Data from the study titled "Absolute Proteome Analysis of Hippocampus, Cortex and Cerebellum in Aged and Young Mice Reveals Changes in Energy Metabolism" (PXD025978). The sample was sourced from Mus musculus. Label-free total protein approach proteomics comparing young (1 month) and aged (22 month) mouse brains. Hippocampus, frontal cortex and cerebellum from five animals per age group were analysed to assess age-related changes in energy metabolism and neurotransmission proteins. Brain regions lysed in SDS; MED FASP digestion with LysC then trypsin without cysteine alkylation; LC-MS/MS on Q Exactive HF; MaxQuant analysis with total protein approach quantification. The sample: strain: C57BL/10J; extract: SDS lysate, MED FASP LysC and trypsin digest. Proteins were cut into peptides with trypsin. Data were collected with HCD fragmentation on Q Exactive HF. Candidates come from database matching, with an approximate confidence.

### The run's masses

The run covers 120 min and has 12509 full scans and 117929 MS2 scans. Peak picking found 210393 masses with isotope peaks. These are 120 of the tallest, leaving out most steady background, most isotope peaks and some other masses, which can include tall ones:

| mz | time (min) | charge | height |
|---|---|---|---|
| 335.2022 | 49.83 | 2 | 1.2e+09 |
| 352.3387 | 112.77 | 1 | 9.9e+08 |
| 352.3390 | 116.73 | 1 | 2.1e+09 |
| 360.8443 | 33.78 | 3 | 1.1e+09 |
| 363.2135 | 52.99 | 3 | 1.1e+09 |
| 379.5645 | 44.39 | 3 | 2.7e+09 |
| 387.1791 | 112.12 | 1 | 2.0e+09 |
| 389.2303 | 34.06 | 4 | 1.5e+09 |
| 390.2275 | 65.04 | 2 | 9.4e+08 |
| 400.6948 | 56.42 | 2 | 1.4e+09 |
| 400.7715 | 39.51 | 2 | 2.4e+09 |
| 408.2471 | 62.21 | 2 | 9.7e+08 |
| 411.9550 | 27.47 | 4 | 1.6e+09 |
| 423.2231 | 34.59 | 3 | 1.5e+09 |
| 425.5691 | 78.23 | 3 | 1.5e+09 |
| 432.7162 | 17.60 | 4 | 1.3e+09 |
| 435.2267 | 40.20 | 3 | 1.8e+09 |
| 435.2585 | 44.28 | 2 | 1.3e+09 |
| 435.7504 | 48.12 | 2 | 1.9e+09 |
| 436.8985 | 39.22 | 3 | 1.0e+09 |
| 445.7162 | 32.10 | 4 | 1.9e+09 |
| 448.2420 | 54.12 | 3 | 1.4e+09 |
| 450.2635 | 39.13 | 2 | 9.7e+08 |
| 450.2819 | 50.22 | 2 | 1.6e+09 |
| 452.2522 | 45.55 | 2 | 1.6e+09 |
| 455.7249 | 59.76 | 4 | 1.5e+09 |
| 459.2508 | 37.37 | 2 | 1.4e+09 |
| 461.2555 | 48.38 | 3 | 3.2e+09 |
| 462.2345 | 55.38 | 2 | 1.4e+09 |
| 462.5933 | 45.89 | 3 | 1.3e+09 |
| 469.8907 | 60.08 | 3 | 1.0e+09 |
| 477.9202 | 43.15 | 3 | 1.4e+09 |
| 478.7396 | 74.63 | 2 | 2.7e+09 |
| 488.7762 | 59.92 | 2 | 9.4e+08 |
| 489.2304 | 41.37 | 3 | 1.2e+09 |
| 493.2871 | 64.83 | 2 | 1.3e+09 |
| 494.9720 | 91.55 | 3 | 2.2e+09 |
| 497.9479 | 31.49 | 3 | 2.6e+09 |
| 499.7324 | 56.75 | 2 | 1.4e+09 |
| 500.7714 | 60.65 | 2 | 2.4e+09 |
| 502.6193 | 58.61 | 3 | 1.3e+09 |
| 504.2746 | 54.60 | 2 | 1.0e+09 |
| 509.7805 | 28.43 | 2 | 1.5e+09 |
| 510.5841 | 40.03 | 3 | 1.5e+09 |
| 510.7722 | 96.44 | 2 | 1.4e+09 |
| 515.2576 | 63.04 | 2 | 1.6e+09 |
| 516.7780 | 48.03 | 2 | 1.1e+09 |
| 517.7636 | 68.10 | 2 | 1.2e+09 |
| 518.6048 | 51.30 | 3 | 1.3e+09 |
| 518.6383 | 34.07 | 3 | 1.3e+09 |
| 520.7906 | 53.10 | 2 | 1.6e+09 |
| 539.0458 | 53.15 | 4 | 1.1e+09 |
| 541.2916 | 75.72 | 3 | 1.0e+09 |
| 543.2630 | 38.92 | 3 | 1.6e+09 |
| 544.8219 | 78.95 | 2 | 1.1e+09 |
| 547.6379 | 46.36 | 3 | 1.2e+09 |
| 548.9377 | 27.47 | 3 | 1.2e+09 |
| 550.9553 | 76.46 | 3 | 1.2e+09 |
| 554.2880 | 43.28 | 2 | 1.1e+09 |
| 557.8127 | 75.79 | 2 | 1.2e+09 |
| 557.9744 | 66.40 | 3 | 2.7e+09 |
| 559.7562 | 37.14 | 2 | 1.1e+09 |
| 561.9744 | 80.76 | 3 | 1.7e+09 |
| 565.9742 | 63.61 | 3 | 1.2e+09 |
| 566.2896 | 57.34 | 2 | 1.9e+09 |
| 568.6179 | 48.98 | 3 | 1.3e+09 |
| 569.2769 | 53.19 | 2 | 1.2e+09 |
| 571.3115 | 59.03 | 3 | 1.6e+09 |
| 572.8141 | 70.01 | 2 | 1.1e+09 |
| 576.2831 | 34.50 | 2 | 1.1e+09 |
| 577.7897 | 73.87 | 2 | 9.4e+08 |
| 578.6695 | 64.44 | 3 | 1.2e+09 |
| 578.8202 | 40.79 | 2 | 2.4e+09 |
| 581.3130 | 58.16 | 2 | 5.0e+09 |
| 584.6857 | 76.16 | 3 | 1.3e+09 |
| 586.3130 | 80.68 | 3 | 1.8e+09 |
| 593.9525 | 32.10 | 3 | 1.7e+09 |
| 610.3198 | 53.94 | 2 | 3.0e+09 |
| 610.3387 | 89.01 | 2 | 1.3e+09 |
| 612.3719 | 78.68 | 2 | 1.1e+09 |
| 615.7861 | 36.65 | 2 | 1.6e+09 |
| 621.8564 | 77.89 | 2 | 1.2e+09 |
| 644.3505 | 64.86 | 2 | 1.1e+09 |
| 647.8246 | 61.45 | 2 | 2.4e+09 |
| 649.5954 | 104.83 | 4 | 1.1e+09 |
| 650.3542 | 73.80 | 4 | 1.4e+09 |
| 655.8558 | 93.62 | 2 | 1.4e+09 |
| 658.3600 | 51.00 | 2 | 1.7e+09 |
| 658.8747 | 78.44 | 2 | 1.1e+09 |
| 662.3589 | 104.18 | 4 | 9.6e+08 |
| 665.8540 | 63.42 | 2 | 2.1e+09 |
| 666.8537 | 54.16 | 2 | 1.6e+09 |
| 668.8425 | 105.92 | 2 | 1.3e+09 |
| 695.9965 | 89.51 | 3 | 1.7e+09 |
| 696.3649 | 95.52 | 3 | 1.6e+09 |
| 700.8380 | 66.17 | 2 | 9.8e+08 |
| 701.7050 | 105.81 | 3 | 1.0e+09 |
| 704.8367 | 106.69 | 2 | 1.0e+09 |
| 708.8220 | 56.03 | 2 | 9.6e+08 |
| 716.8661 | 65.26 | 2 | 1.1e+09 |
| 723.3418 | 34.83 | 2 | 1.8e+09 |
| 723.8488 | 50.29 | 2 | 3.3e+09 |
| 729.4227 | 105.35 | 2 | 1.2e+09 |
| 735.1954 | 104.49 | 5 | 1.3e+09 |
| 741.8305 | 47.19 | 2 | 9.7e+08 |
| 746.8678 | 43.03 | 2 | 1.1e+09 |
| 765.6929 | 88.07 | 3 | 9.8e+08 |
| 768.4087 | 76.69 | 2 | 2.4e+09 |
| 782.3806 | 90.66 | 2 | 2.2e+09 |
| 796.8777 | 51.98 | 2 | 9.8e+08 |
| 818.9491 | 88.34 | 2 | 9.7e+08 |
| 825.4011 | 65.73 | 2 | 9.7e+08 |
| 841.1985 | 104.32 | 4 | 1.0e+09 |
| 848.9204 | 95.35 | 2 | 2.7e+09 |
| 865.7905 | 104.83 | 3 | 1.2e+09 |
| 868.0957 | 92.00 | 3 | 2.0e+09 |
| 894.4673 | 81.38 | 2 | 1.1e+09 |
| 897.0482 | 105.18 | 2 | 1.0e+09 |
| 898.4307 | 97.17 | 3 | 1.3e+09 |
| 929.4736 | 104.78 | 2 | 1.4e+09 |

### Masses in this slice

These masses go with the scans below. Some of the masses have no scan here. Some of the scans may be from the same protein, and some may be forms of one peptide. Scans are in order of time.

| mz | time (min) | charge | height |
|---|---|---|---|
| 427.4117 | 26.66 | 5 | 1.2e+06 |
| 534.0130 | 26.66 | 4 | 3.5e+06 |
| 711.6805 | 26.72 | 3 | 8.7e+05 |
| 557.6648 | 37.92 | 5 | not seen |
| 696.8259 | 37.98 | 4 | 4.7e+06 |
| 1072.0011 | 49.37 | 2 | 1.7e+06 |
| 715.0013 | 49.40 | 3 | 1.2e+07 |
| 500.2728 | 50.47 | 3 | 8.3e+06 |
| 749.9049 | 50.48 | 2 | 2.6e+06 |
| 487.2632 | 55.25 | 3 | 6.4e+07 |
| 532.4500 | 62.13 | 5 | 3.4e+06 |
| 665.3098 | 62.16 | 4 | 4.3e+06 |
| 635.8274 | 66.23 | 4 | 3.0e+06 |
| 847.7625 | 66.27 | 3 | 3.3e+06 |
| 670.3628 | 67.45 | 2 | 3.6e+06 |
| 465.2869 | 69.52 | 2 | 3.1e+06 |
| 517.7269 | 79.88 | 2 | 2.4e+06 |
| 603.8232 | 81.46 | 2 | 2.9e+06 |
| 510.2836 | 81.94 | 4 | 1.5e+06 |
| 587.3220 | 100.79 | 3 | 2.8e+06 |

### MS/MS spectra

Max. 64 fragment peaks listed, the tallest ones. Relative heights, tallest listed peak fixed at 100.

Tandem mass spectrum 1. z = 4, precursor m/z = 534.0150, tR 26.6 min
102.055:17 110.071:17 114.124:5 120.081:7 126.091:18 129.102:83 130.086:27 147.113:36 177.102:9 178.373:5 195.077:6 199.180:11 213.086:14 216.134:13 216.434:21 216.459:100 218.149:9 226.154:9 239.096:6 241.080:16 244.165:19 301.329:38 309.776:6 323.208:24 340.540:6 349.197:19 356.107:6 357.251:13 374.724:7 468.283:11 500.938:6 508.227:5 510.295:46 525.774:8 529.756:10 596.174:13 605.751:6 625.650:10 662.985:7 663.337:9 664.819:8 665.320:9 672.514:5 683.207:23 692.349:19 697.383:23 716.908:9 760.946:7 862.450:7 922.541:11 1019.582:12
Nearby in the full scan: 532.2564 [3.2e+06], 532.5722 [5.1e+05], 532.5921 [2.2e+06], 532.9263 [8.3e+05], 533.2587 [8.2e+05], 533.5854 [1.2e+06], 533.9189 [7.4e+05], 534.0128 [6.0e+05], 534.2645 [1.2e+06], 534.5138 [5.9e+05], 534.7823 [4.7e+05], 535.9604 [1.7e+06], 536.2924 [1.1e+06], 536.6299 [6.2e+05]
Fragment assignments: 129.102 -> y1-H2O, 510.295 -> y9++, 147.113 -> y1, 130.086 -> y1-NH3, 323.208 -> int KPP, 697.383 -> y6, 683.207 -> b6-H2O, 349.197 -> y6++, 102.055 -> a1, 110.071 -> immonium H, 241.080 -> b2-H2O, 596.174 -> b5-H2O, 357.251 -> y3, 1019.582 -> y9, 468.283 -> y4-NH3, 922.541 -> y8, 529.756 -> precursor-NH3++++, 625.650 -> y17+++, 716.908 -> y13++, 662.985 -> b18+++, 356.107 -> b3-H2O, 340.540 -> y9+++
Plausible peptides:
1. EEDCHSPTSKPPKPDQPLK (good)

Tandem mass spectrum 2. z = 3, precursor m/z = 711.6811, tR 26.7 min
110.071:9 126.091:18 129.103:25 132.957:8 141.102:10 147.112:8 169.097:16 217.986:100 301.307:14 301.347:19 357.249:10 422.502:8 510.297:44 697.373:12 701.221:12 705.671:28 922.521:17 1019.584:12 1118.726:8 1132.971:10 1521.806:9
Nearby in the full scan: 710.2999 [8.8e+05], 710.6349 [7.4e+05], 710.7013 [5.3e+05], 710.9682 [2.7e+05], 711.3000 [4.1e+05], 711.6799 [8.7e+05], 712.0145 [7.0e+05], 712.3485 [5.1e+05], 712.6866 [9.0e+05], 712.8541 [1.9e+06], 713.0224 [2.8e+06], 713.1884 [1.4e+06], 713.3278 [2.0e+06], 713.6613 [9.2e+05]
The same neutral mass as scan 1, at another charge and at about the same time. Recurring here: scan 1's y1, y3, y9 and y9++.
Fragment assignments: 510.297 -> y9++, 705.671 -> precursor-H2O+++, 129.103 -> y1-H2O, 1019.584 -> y9, 701.221 -> b6, 357.249 -> y3, 110.071 -> immonium H, 147.112 -> y1
Plausible peptides:
1. EEDCHSPTSKPPKPDQPLK (good)

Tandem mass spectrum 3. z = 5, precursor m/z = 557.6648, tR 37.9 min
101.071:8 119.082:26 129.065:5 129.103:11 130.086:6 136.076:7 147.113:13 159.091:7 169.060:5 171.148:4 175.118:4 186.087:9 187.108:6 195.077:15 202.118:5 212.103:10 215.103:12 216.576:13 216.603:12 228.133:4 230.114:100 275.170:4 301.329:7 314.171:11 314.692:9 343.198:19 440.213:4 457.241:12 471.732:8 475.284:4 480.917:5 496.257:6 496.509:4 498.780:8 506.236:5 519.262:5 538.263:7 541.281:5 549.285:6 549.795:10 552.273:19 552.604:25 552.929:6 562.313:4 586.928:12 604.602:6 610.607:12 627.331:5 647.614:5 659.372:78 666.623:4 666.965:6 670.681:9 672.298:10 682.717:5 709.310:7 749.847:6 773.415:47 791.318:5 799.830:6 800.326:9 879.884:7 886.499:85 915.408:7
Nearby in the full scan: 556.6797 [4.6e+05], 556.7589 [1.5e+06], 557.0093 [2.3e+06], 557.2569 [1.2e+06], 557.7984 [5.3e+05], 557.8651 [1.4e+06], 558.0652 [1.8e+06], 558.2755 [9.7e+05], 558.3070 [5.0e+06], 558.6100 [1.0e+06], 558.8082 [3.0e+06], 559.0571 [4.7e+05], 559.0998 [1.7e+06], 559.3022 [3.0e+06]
Fragment assignments: 147.113 -> y1, 586.928 -> y17+++, 610.607 -> y18+++, 215.103 -> b2, 129.103 -> y1-H2O, 314.171 -> b3, 672.298 -> y20+++, 471.732 -> y8++, 101.071 -> immonium Q, 879.884 -> y17++, 915.408 -> y18++, 159.091 -> immonium W, 130.086 -> y1-NH3, 187.108 -> a2
Plausible peptides:
1. VDVVGATQGQAGSCSRGPGDGGSRDHWK (good)

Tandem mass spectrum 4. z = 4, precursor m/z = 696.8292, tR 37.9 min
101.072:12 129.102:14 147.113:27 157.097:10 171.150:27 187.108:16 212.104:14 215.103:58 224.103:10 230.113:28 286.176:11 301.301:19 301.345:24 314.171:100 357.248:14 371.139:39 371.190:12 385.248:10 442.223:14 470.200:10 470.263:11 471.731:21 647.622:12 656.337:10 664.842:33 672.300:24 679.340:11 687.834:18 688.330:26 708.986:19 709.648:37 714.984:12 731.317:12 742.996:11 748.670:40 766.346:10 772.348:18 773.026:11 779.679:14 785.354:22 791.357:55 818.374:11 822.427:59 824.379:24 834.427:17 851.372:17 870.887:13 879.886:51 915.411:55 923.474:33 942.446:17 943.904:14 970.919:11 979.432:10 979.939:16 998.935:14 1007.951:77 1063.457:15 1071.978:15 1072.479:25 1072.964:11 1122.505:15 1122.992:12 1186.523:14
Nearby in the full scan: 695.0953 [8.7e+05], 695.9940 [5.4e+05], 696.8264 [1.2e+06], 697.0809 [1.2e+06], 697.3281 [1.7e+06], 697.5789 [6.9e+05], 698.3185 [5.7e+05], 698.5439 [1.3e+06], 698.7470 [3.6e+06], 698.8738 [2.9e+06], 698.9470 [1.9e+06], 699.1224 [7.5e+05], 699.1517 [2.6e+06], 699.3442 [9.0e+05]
The same neutral mass as scan 3, at another charge and at about the same time. Shared peaks include scan 3's b2, b3, y1, y8++, y17++, y18++ and y20+++.
Fragment assignments: 314.171 -> b3, 1007.951 -> y20++, 215.103 -> b2, 791.357 -> y24+++, 915.411 -> y18++, 879.886 -> y17++, 748.670 -> y22+++, 230.113 -> int TQ, 147.113 -> y1, 1072.479 -> y21++ iso1, 824.379 -> y25+++, 672.300 -> y20+++, 471.731 -> y8++, 772.348 -> b25+++, 942.446 -> y8, 851.372 -> y16++, 187.108 -> a2, 979.939 -> y19++ iso1, 1122.505 -> y22++, 1071.978 -> y21++, 1063.457 -> y21-NH3++, 1186.523 -> y24++, 212.104 -> int GPG, 998.935 -> y20-H2O++, 129.102 -> y1-H2O, 870.887 -> y17-H2O++, 714.984 -> y21+++, 101.072 -> immonium Q, 371.190 -> y5++, 286.176 -> a3, 970.919 -> y19-NH3++, 470.263 -> b5, 157.097 -> int VG, 979.432 -> y19++
Plausible peptides:
1. VDVVGATQGQAGSCSRGPGDGGSRDHWK (firm)

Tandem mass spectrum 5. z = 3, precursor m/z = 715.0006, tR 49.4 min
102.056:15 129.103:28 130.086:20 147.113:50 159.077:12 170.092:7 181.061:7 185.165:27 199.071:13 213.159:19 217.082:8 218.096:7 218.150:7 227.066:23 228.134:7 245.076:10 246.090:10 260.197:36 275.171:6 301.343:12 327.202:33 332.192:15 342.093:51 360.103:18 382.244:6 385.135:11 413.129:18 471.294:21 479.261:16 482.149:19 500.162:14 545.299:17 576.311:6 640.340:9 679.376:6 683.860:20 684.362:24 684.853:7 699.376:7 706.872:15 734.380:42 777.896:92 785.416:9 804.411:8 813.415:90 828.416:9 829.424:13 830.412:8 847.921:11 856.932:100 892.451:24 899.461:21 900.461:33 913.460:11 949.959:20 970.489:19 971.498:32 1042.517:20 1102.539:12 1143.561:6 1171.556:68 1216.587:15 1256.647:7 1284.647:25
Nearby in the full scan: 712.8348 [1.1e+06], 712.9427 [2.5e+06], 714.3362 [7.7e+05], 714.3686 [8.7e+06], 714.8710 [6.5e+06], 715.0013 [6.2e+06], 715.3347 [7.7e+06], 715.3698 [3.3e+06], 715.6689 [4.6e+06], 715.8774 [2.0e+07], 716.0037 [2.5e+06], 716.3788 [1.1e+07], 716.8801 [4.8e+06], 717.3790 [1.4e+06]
Fragment assignments: 856.932 -> y18++, 777.896 -> y16++, 813.415 -> y17++, 342.093 -> b3-H2O, 147.113 -> y1, 734.380 -> y15++, 129.103 -> y1-H2O, 684.362 -> y14++ iso1, 892.451 -> y19++, 227.066 -> b2-H2O, 683.860 -> y14++, 949.959 -> y20++, 130.086 -> y1-NH3, 360.103 -> b3, 413.129 -> b4-H2O, 479.261 -> y5, 102.056 -> a1, 332.192 -> y4, 500.162 -> b5-H2O, 159.077 -> int AS, 847.921 -> y18-H2O++, 245.076 -> b2, 640.340 -> y13++, 217.082 -> a2, 218.150 -> y2, 576.311 -> y12++, 679.376 -> y7, 275.171 -> y3
Plausible peptides:
1. EDDASASTSQSSRAASIFGGAK (firm)

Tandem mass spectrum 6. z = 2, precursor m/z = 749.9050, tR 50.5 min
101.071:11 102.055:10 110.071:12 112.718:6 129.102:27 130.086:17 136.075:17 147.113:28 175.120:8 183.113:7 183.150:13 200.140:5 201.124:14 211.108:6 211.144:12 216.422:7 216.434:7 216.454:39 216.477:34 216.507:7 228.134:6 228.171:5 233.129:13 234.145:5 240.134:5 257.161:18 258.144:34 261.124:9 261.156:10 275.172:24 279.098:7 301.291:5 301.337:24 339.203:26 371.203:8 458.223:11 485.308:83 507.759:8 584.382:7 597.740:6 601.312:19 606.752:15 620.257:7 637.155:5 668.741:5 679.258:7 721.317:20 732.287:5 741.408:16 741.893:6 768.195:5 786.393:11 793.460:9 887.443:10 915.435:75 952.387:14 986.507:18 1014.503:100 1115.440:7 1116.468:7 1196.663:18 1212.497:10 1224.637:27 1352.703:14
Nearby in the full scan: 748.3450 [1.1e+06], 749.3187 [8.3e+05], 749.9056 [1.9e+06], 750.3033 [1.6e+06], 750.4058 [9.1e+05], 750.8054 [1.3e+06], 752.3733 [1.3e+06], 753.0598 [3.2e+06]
Fragment assignments: 1014.503 -> b9, 485.308 -> y4, 915.435 -> b8, 258.144 -> y2-NH3, 147.113 -> y1, 1224.637 -> b11, 129.102 -> y1-H2O, 339.203 -> int PIQ, 275.172 -> y2, 601.312 -> b5, 257.161 -> y2-H2O, 986.507 -> a9, 130.086 -> y1-NH3, 1352.703 -> b12, 183.150 -> int PI-CO, 211.144 -> int PI, 101.071 -> immonium Q, 458.223 -> b8++, 786.393 -> b7, 887.443 -> a8, 102.055 -> immonium E, 507.759 -> b9++, 584.382 -> y5
Plausible peptides:
1. RVMVDANEVPIQK (firm)
Apparently also in the isolation window: DGLPYCEADYHSK/2 at m/z 749.32, with 234.145 -> y2, 371.203 -> y3, 952.387 -> y8, 1115.440 -> y9, 1212.497 -> y10

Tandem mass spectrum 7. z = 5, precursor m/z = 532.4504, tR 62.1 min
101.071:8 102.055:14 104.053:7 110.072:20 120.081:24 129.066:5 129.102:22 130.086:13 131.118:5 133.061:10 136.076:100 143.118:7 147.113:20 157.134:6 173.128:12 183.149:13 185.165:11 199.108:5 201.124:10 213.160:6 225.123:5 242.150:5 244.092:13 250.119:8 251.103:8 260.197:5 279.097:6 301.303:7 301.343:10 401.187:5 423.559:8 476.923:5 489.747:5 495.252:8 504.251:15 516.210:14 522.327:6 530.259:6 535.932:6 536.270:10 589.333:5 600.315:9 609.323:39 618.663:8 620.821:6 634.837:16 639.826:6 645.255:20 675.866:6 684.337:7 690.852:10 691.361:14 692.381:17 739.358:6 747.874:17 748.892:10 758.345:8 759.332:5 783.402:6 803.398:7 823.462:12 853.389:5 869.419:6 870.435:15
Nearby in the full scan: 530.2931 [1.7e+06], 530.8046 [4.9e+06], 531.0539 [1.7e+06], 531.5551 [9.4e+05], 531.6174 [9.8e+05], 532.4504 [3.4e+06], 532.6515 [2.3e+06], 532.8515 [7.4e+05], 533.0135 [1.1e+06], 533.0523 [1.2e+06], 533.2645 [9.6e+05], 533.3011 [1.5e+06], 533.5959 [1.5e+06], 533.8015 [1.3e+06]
Fragment assignments: 136.076 -> immonium Y, 609.323 -> y10++, 129.102 -> y1-H2O, 147.113 -> y1, 110.072 -> immonium H, 645.255 -> b6, 747.874 -> y12++, 504.251 -> y8++, 870.435 -> y7, 102.055 -> immonium E, 516.210 -> b5, 130.086 -> y1-NH3, 244.092 -> int DQ, 690.852 -> y11++, 600.315 -> y10-H2O++, 251.103 -> int YD-CO, 101.071 -> immonium Q, 495.252 -> y8-H2O++, 758.345 -> b7, 803.398 -> y13-NH3++, 684.337 -> y5, 104.053 -> immonium M, 869.419 -> y14++, 739.358 -> y12-NH3++, 279.097 -> int YD, 783.402 -> y6, 401.187 -> b4, 199.108 -> b2
Plausible peptides:
1. PTMADELYDQNYPIHSVEDRHK (firm)

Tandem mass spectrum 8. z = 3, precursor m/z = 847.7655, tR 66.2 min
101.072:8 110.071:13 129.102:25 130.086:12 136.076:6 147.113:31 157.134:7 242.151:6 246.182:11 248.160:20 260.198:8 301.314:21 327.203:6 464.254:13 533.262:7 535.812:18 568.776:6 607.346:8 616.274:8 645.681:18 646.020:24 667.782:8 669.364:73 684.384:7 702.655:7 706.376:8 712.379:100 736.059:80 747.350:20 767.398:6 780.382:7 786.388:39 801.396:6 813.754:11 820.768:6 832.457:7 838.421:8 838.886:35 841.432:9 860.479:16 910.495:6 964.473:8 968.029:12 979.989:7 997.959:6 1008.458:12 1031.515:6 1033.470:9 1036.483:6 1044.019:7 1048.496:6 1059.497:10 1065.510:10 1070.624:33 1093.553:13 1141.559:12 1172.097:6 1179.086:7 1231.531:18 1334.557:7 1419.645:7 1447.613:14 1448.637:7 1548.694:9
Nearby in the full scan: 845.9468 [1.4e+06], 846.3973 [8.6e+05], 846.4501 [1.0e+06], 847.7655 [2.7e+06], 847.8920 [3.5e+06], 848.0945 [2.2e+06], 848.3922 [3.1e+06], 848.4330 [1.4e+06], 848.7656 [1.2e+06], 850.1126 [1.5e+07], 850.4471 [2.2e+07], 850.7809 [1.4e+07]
Fragment assignments: 669.364 -> y12-H2O++, 147.113 -> y1, 129.102 -> y1-H2O, 464.254 -> y8-NH3++, 1093.553 -> y19++, 110.071 -> immonium H, 130.086 -> y1-NH3, 813.754 -> y22+++, 841.432 -> precursor-H2O+++, 260.198 -> y2, 101.072 -> immonium Q, 1044.019 -> y18++
Plausible peptides:
1. TPGVVENHGFFLNPSRSSPQEIK selected as M+1 (speculative)
2. TPGVVEN(deam)HGFFLNPSRSSPQEIK (speculative)
3. TPGVVENHGFFLN(deam)PSRSSPQEIK (speculative)

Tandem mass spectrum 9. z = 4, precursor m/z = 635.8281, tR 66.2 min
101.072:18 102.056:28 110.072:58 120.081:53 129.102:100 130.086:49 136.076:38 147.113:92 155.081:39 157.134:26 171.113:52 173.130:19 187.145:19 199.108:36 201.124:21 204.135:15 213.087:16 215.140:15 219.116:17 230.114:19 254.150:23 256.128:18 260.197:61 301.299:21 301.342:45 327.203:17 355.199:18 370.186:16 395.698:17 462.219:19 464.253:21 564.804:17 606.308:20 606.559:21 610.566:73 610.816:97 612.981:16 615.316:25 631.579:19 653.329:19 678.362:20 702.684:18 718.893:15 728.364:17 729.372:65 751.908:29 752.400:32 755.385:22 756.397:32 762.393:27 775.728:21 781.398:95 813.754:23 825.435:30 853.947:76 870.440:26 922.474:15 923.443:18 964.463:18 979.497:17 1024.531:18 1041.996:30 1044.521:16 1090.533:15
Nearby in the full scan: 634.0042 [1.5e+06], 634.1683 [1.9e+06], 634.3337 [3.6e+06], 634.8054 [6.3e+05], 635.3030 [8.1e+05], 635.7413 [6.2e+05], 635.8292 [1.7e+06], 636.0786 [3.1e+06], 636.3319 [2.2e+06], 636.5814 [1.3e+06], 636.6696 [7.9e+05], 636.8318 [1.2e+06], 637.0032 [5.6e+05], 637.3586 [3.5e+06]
Fragment assignments: 129.102 -> y1-H2O, 610.816 -> y22++++ iso1, 781.398 -> y21+++, 147.113 -> y1, 853.947 -> y15++, 610.566 -> y22++++, 729.372 -> y19+++, 260.197 -> y2, 110.072 -> immonium H, 120.081 -> immonium F, 171.113 -> a2, 130.086 -> y1-NH3, 155.081 -> int PG, 199.108 -> b2, 825.435 -> y14++, 751.908 -> y13++, 102.056 -> immonium E, 762.393 -> y20+++, 615.316 -> y16+++, 813.754 -> y22+++, 254.150 -> int PGV, 755.385 -> b14++, 464.253 -> y8-NH3++, 678.362 -> y12++, 631.579 -> precursor-NH3++++, 653.329 -> y17+++, 101.072 -> immonium Q, 256.128 -> b3, 355.199 -> b4, 564.804 -> y10++, 327.203 -> a4, 979.497 -> y17++, 922.474 -> y16++
Plausible peptides:
1. TPGVVENHGFFLNPSRSSPQEIK (firm)

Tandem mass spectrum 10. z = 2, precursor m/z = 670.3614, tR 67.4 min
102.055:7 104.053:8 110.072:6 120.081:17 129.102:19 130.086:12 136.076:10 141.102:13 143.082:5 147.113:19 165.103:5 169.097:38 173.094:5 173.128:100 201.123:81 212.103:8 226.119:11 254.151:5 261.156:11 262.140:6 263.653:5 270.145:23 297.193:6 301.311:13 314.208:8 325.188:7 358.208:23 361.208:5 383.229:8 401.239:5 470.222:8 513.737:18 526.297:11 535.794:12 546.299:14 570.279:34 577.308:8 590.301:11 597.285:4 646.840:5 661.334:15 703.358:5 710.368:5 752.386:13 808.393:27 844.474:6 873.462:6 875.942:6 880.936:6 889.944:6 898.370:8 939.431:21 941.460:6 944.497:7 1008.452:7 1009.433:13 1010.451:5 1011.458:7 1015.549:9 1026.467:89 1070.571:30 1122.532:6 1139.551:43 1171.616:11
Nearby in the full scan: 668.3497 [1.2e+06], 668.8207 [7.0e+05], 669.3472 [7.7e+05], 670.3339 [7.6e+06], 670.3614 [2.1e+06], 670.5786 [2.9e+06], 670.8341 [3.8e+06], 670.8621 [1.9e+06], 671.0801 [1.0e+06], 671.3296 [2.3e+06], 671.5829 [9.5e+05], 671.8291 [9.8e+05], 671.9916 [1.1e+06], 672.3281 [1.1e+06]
Fragment assignments: 169.097 -> b2, 129.102 -> y1-H2O, 147.113 -> y1, 141.102 -> a2, 130.086 -> y1-NH3, 226.119 -> b3, 1171.616 -> y13, 1015.549 -> y11, 577.308 -> y13-H2O++, 325.188 -> b4, 102.055 -> immonium E, 944.497 -> y10, 873.462 -> y9, 297.193 -> a4, 703.358 -> y7
Plausible peptides:
1. APGVAAAVAEDAGLK (firm)

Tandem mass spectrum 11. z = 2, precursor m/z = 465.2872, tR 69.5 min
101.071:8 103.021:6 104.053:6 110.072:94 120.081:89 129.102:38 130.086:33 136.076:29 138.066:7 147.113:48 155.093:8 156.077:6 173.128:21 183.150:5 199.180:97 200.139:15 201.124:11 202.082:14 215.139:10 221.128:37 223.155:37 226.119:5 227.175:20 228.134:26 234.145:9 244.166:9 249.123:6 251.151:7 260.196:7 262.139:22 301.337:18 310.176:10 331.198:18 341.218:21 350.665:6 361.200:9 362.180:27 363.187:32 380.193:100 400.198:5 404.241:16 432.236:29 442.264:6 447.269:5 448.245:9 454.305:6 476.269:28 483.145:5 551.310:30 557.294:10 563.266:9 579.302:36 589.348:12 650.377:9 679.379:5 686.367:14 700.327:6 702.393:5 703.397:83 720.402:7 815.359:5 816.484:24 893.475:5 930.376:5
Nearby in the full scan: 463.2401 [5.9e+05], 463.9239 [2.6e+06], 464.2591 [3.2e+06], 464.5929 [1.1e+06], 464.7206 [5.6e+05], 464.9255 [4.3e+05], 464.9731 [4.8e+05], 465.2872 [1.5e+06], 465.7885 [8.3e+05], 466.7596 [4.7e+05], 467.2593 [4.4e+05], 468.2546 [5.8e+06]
Fragment assignments: 199.180 -> a2, 703.397 -> y6, 147.113 -> y1, 129.102 -> y1-H2O, 130.086 -> y1-NH3, 363.187 -> y3, 476.269 -> y4, 816.484 -> y7, 262.139 -> y2, 341.218 -> b3, 227.175 -> b2, 686.367 -> y6-NH3, 454.305 -> b4, 442.264 -> int NLLT
Plausible peptides:
1. IINLLTDK (firm)
Apparently also in the isolation window: RGFAFVTFDDHDSVDK/4 at m/z 464.72, with 361.200 -> b3, 432.236 -> b4, 563.266 -> y5, 579.302 -> b5, 700.327 -> y6, 930.376 -> y8

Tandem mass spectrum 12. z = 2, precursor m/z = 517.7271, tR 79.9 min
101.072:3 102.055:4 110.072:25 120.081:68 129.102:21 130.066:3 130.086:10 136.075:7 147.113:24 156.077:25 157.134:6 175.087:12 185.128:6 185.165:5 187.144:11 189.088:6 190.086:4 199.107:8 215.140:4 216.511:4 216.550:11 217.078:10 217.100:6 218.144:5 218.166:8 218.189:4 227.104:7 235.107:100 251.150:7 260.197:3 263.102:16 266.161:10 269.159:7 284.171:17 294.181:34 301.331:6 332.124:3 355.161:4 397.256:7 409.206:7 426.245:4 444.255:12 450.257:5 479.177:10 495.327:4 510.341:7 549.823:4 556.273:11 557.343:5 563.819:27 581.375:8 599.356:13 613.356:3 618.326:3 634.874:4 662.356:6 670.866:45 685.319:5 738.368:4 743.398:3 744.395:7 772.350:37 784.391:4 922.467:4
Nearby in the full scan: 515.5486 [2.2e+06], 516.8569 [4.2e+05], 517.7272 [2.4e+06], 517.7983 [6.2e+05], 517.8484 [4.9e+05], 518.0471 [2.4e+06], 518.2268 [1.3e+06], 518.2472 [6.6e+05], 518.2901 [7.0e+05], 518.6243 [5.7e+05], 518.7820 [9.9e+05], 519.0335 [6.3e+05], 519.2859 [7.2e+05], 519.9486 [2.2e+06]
Fragment assignments: 235.107 -> a2, 120.081 -> immonium F, 772.350 -> y6, 294.181 -> y2, 147.113 -> y1, 129.102 -> y1-H2O, 263.102 -> b2, 556.273 -> y4, 479.177 -> b4, 130.086 -> y1-NH3, 409.206 -> y3, 685.319 -> y5, 102.055 -> immonium E, 332.124 -> b3-H2O
Plausible peptides:
1. DFSEFDFK (firm)

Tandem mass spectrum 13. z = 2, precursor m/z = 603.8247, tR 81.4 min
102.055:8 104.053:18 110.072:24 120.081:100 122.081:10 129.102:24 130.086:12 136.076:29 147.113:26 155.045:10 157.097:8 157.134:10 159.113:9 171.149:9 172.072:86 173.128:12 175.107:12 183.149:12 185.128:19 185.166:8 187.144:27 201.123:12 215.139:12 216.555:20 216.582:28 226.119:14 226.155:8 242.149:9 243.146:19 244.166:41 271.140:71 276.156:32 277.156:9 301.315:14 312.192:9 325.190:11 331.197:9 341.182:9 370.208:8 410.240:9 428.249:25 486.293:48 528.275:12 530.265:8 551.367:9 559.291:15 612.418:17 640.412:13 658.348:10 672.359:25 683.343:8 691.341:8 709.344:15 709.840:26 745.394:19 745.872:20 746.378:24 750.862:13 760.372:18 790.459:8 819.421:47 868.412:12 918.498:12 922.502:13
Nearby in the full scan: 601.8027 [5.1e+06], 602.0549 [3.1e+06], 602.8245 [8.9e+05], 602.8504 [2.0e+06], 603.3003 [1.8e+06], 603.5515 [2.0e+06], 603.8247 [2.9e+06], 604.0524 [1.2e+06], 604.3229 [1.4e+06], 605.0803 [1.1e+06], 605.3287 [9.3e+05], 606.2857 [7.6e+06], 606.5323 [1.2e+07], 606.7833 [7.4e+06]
Fragment assignments: 244.166 -> y2, 147.113 -> y1, 428.249 -> y4, 129.102 -> y1-H2O, 130.086 -> y1-NH3, 331.197 -> y3, 410.240 -> y4-H2O, 226.155 -> y2-H2O, 370.208 -> b4
Plausible peptides:
1. GSPKPSPQPSPK (fair)

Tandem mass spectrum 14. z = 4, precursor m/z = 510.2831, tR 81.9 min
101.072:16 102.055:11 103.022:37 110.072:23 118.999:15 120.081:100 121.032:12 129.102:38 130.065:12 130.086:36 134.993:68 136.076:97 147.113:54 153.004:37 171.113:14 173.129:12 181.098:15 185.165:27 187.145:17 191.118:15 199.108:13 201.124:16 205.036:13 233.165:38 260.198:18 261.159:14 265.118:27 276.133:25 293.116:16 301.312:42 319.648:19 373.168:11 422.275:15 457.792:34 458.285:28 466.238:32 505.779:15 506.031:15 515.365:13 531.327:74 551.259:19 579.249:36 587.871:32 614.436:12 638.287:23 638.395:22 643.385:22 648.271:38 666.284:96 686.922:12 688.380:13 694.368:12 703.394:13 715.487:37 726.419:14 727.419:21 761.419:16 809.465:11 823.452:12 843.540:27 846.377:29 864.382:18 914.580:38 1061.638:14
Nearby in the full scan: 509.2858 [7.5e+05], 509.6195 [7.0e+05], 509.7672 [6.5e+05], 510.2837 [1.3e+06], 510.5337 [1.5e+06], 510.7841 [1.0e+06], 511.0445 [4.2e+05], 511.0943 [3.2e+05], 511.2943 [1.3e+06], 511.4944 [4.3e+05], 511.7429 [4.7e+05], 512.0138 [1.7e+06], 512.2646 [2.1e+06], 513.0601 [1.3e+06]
Fragment assignments: 120.081 -> immonium F, 136.076 -> immonium Y, 666.284 -> b6, 531.327 -> y9++, 147.113 -> y1, 648.271 -> b6-H2O, 129.102 -> y1-H2O, 914.580 -> y8, 233.165 -> int LF-CO, 715.487 -> y6, 130.086 -> y1-NH3, 579.249 -> b5, 457.792 -> y8++, 587.871 -> y10++, 846.377 -> b8-H2O, 458.285 -> y12+++, 843.540 -> y7, 638.287 -> a6, 638.395 -> y11++, 551.259 -> a5, 864.382 -> b8, 260.198 -> y2, 201.124 -> int TV, 101.072 -> immonium Q, 422.275 -> y7++, 181.098 -> int PT-H2O, 506.031 -> precursor-NH3++++, 505.779 -> precursor-H2O++++, 171.113 -> int PT-CO, 1061.638 -> y9, 261.159 -> int LF, 199.108 -> int PT, 515.365 -> y4, 173.129 -> int TV-CO, 686.922 -> y12++, 614.436 -> y5, 373.168 -> b7-H2O++
Plausible peptides:
1. DGRSYSPTLFAQTVRVLK (firm)

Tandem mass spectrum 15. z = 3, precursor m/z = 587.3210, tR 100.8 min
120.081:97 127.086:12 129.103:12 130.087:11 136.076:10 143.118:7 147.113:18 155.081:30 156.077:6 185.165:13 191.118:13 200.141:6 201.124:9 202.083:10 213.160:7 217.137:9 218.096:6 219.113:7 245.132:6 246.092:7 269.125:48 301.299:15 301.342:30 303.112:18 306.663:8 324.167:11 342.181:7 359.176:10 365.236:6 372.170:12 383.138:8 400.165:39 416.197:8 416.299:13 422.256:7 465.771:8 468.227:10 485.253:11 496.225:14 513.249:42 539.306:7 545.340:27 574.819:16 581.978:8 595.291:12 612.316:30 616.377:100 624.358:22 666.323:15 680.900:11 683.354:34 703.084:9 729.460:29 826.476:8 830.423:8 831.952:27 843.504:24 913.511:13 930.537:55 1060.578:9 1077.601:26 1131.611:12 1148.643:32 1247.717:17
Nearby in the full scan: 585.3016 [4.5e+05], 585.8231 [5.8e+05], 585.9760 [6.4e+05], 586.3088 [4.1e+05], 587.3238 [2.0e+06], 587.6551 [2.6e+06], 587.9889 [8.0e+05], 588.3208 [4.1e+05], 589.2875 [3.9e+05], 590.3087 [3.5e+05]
Fragment assignments: 616.377 -> y5, 120.081 -> immonium F, 930.537 -> y8, 269.125 -> b3, 513.249 -> b5, 400.165 -> b4, 683.354 -> b7, 1148.643 -> y10, 612.316 -> b6, 155.081 -> b2, 729.460 -> y6, 545.340 -> y4, 831.952 -> y15++, 1077.601 -> y9, 843.504 -> y7, 624.358 -> y11++, 303.112 -> int GNM, 147.113 -> y1, 1247.717 -> y11, 574.819 -> y10++, 666.323 -> b7-NH3, 496.225 -> b5-NH3, 191.118 -> int AF-CO, 416.299 -> y3, 185.165 -> int IV-CO, 913.511 -> y8-NH3, 129.103 -> y1-H2O, 127.086 -> a2, 595.291 -> b6-NH3, 1131.611 -> y10-NH3, 372.170 -> a4, 680.900 -> y12++, 485.253 -> a5, 130.087 -> y1-NH3, 202.083 -> int SN, 359.176 -> int NMI, 217.137 -> int MI-CO, 1060.578 -> y9-NH3, 465.771 -> y8++, 416.197 -> int GNMI, 383.138 -> b4-NH3, 830.423 -> b8, 826.476 -> y7-NH3, 213.160 -> int IV, 539.306 -> y9++, 422.256 -> y7++, 219.113 -> int AF, 246.092 -> int NM, 245.132 -> int MI, 218.096 -> int NM-CO, 200.141 -> y3-NH3++, 365.236 -> y6++
Plausible peptides:
1. PGNMIVAFSNLAERIK (firm)

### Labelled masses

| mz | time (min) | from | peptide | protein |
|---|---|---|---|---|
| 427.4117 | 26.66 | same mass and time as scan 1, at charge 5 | EEDCHSPTSKPPKPDQPLK | Eif4b |
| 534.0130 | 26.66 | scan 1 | EEDCHSPTSKPPKPDQPLK | Eif4b |
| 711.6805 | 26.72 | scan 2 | EEDCHSPTSKPPKPDQPLK | Eif4b |
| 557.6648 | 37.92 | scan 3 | VDVVGATQGQAGSCSRGPGDGGSRDHWK | Eif4b |
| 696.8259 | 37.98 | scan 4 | VDVVGATQGQAGSCSRGPGDGGSRDHWK | Eif4b |
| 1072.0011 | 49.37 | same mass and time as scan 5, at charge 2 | EDDASASTSQSSRAASIFGGAK | Eif4b |
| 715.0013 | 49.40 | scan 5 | EDDASASTSQSSRAASIFGGAK | Eif4b |
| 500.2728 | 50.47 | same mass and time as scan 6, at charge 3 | RVMVDANEVPIQK | Gatm |
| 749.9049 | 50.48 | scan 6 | RVMVDANEVPIQK | Gatm |
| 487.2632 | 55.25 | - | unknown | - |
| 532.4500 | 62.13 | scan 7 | PTMADELYDQNYPIHSVEDRHK | Gatm |
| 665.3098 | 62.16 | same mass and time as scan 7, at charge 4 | PTMADELYDQNYPIHSVEDRHK | Gatm |
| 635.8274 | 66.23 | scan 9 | TPGVVENHGFFLNPSRSSPQEIK | Ube4a |
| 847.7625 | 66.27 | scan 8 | TPGVVENHGFFLNPSRSSPQEIK selected as M+1 (only a guess) | Ube4a, if the peptide is right |
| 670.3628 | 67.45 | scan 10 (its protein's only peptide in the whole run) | APGVAAAVAEDAGLK | Dcun1d5 (rests on one peptide) |
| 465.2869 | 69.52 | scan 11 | IINLLTDK | Lrba |
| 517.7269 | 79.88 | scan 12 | DFSEFDFK | Ube4a |
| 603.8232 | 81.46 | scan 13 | GSPKPSPQPSPK (uncertain) | - |
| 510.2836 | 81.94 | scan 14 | DGRSYSPTLFAQTVRVLK | Ube4a |
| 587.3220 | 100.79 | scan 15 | PGNMIVAFSNLAERIK | Ube4a |

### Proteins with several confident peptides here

- Scans 1, 2, 3, 4 and 5: 3 peptides of Eukaryotic translation initiation factor 4B (Eif4b, Q8BGD9). These scans cover residues 344-365, 454-472 and 530-557 of its 611 residues.
- Scans 6 and 7: 2 peptides of Glycine amidinotransferase, mitochondrial (Gatm, Q9D964). These scans cover residues 216-237 and 369-381 of its 423 residues.
- Scans 9, 12, 14 and 15: 4 peptides of Ubiquitin conjugation factor E4 A (Ube4a, E9Q735). These scans cover residues 342-364, 862-869, 897-914 and 919-934 of its 1028 residues. Scan 8 may belong here too.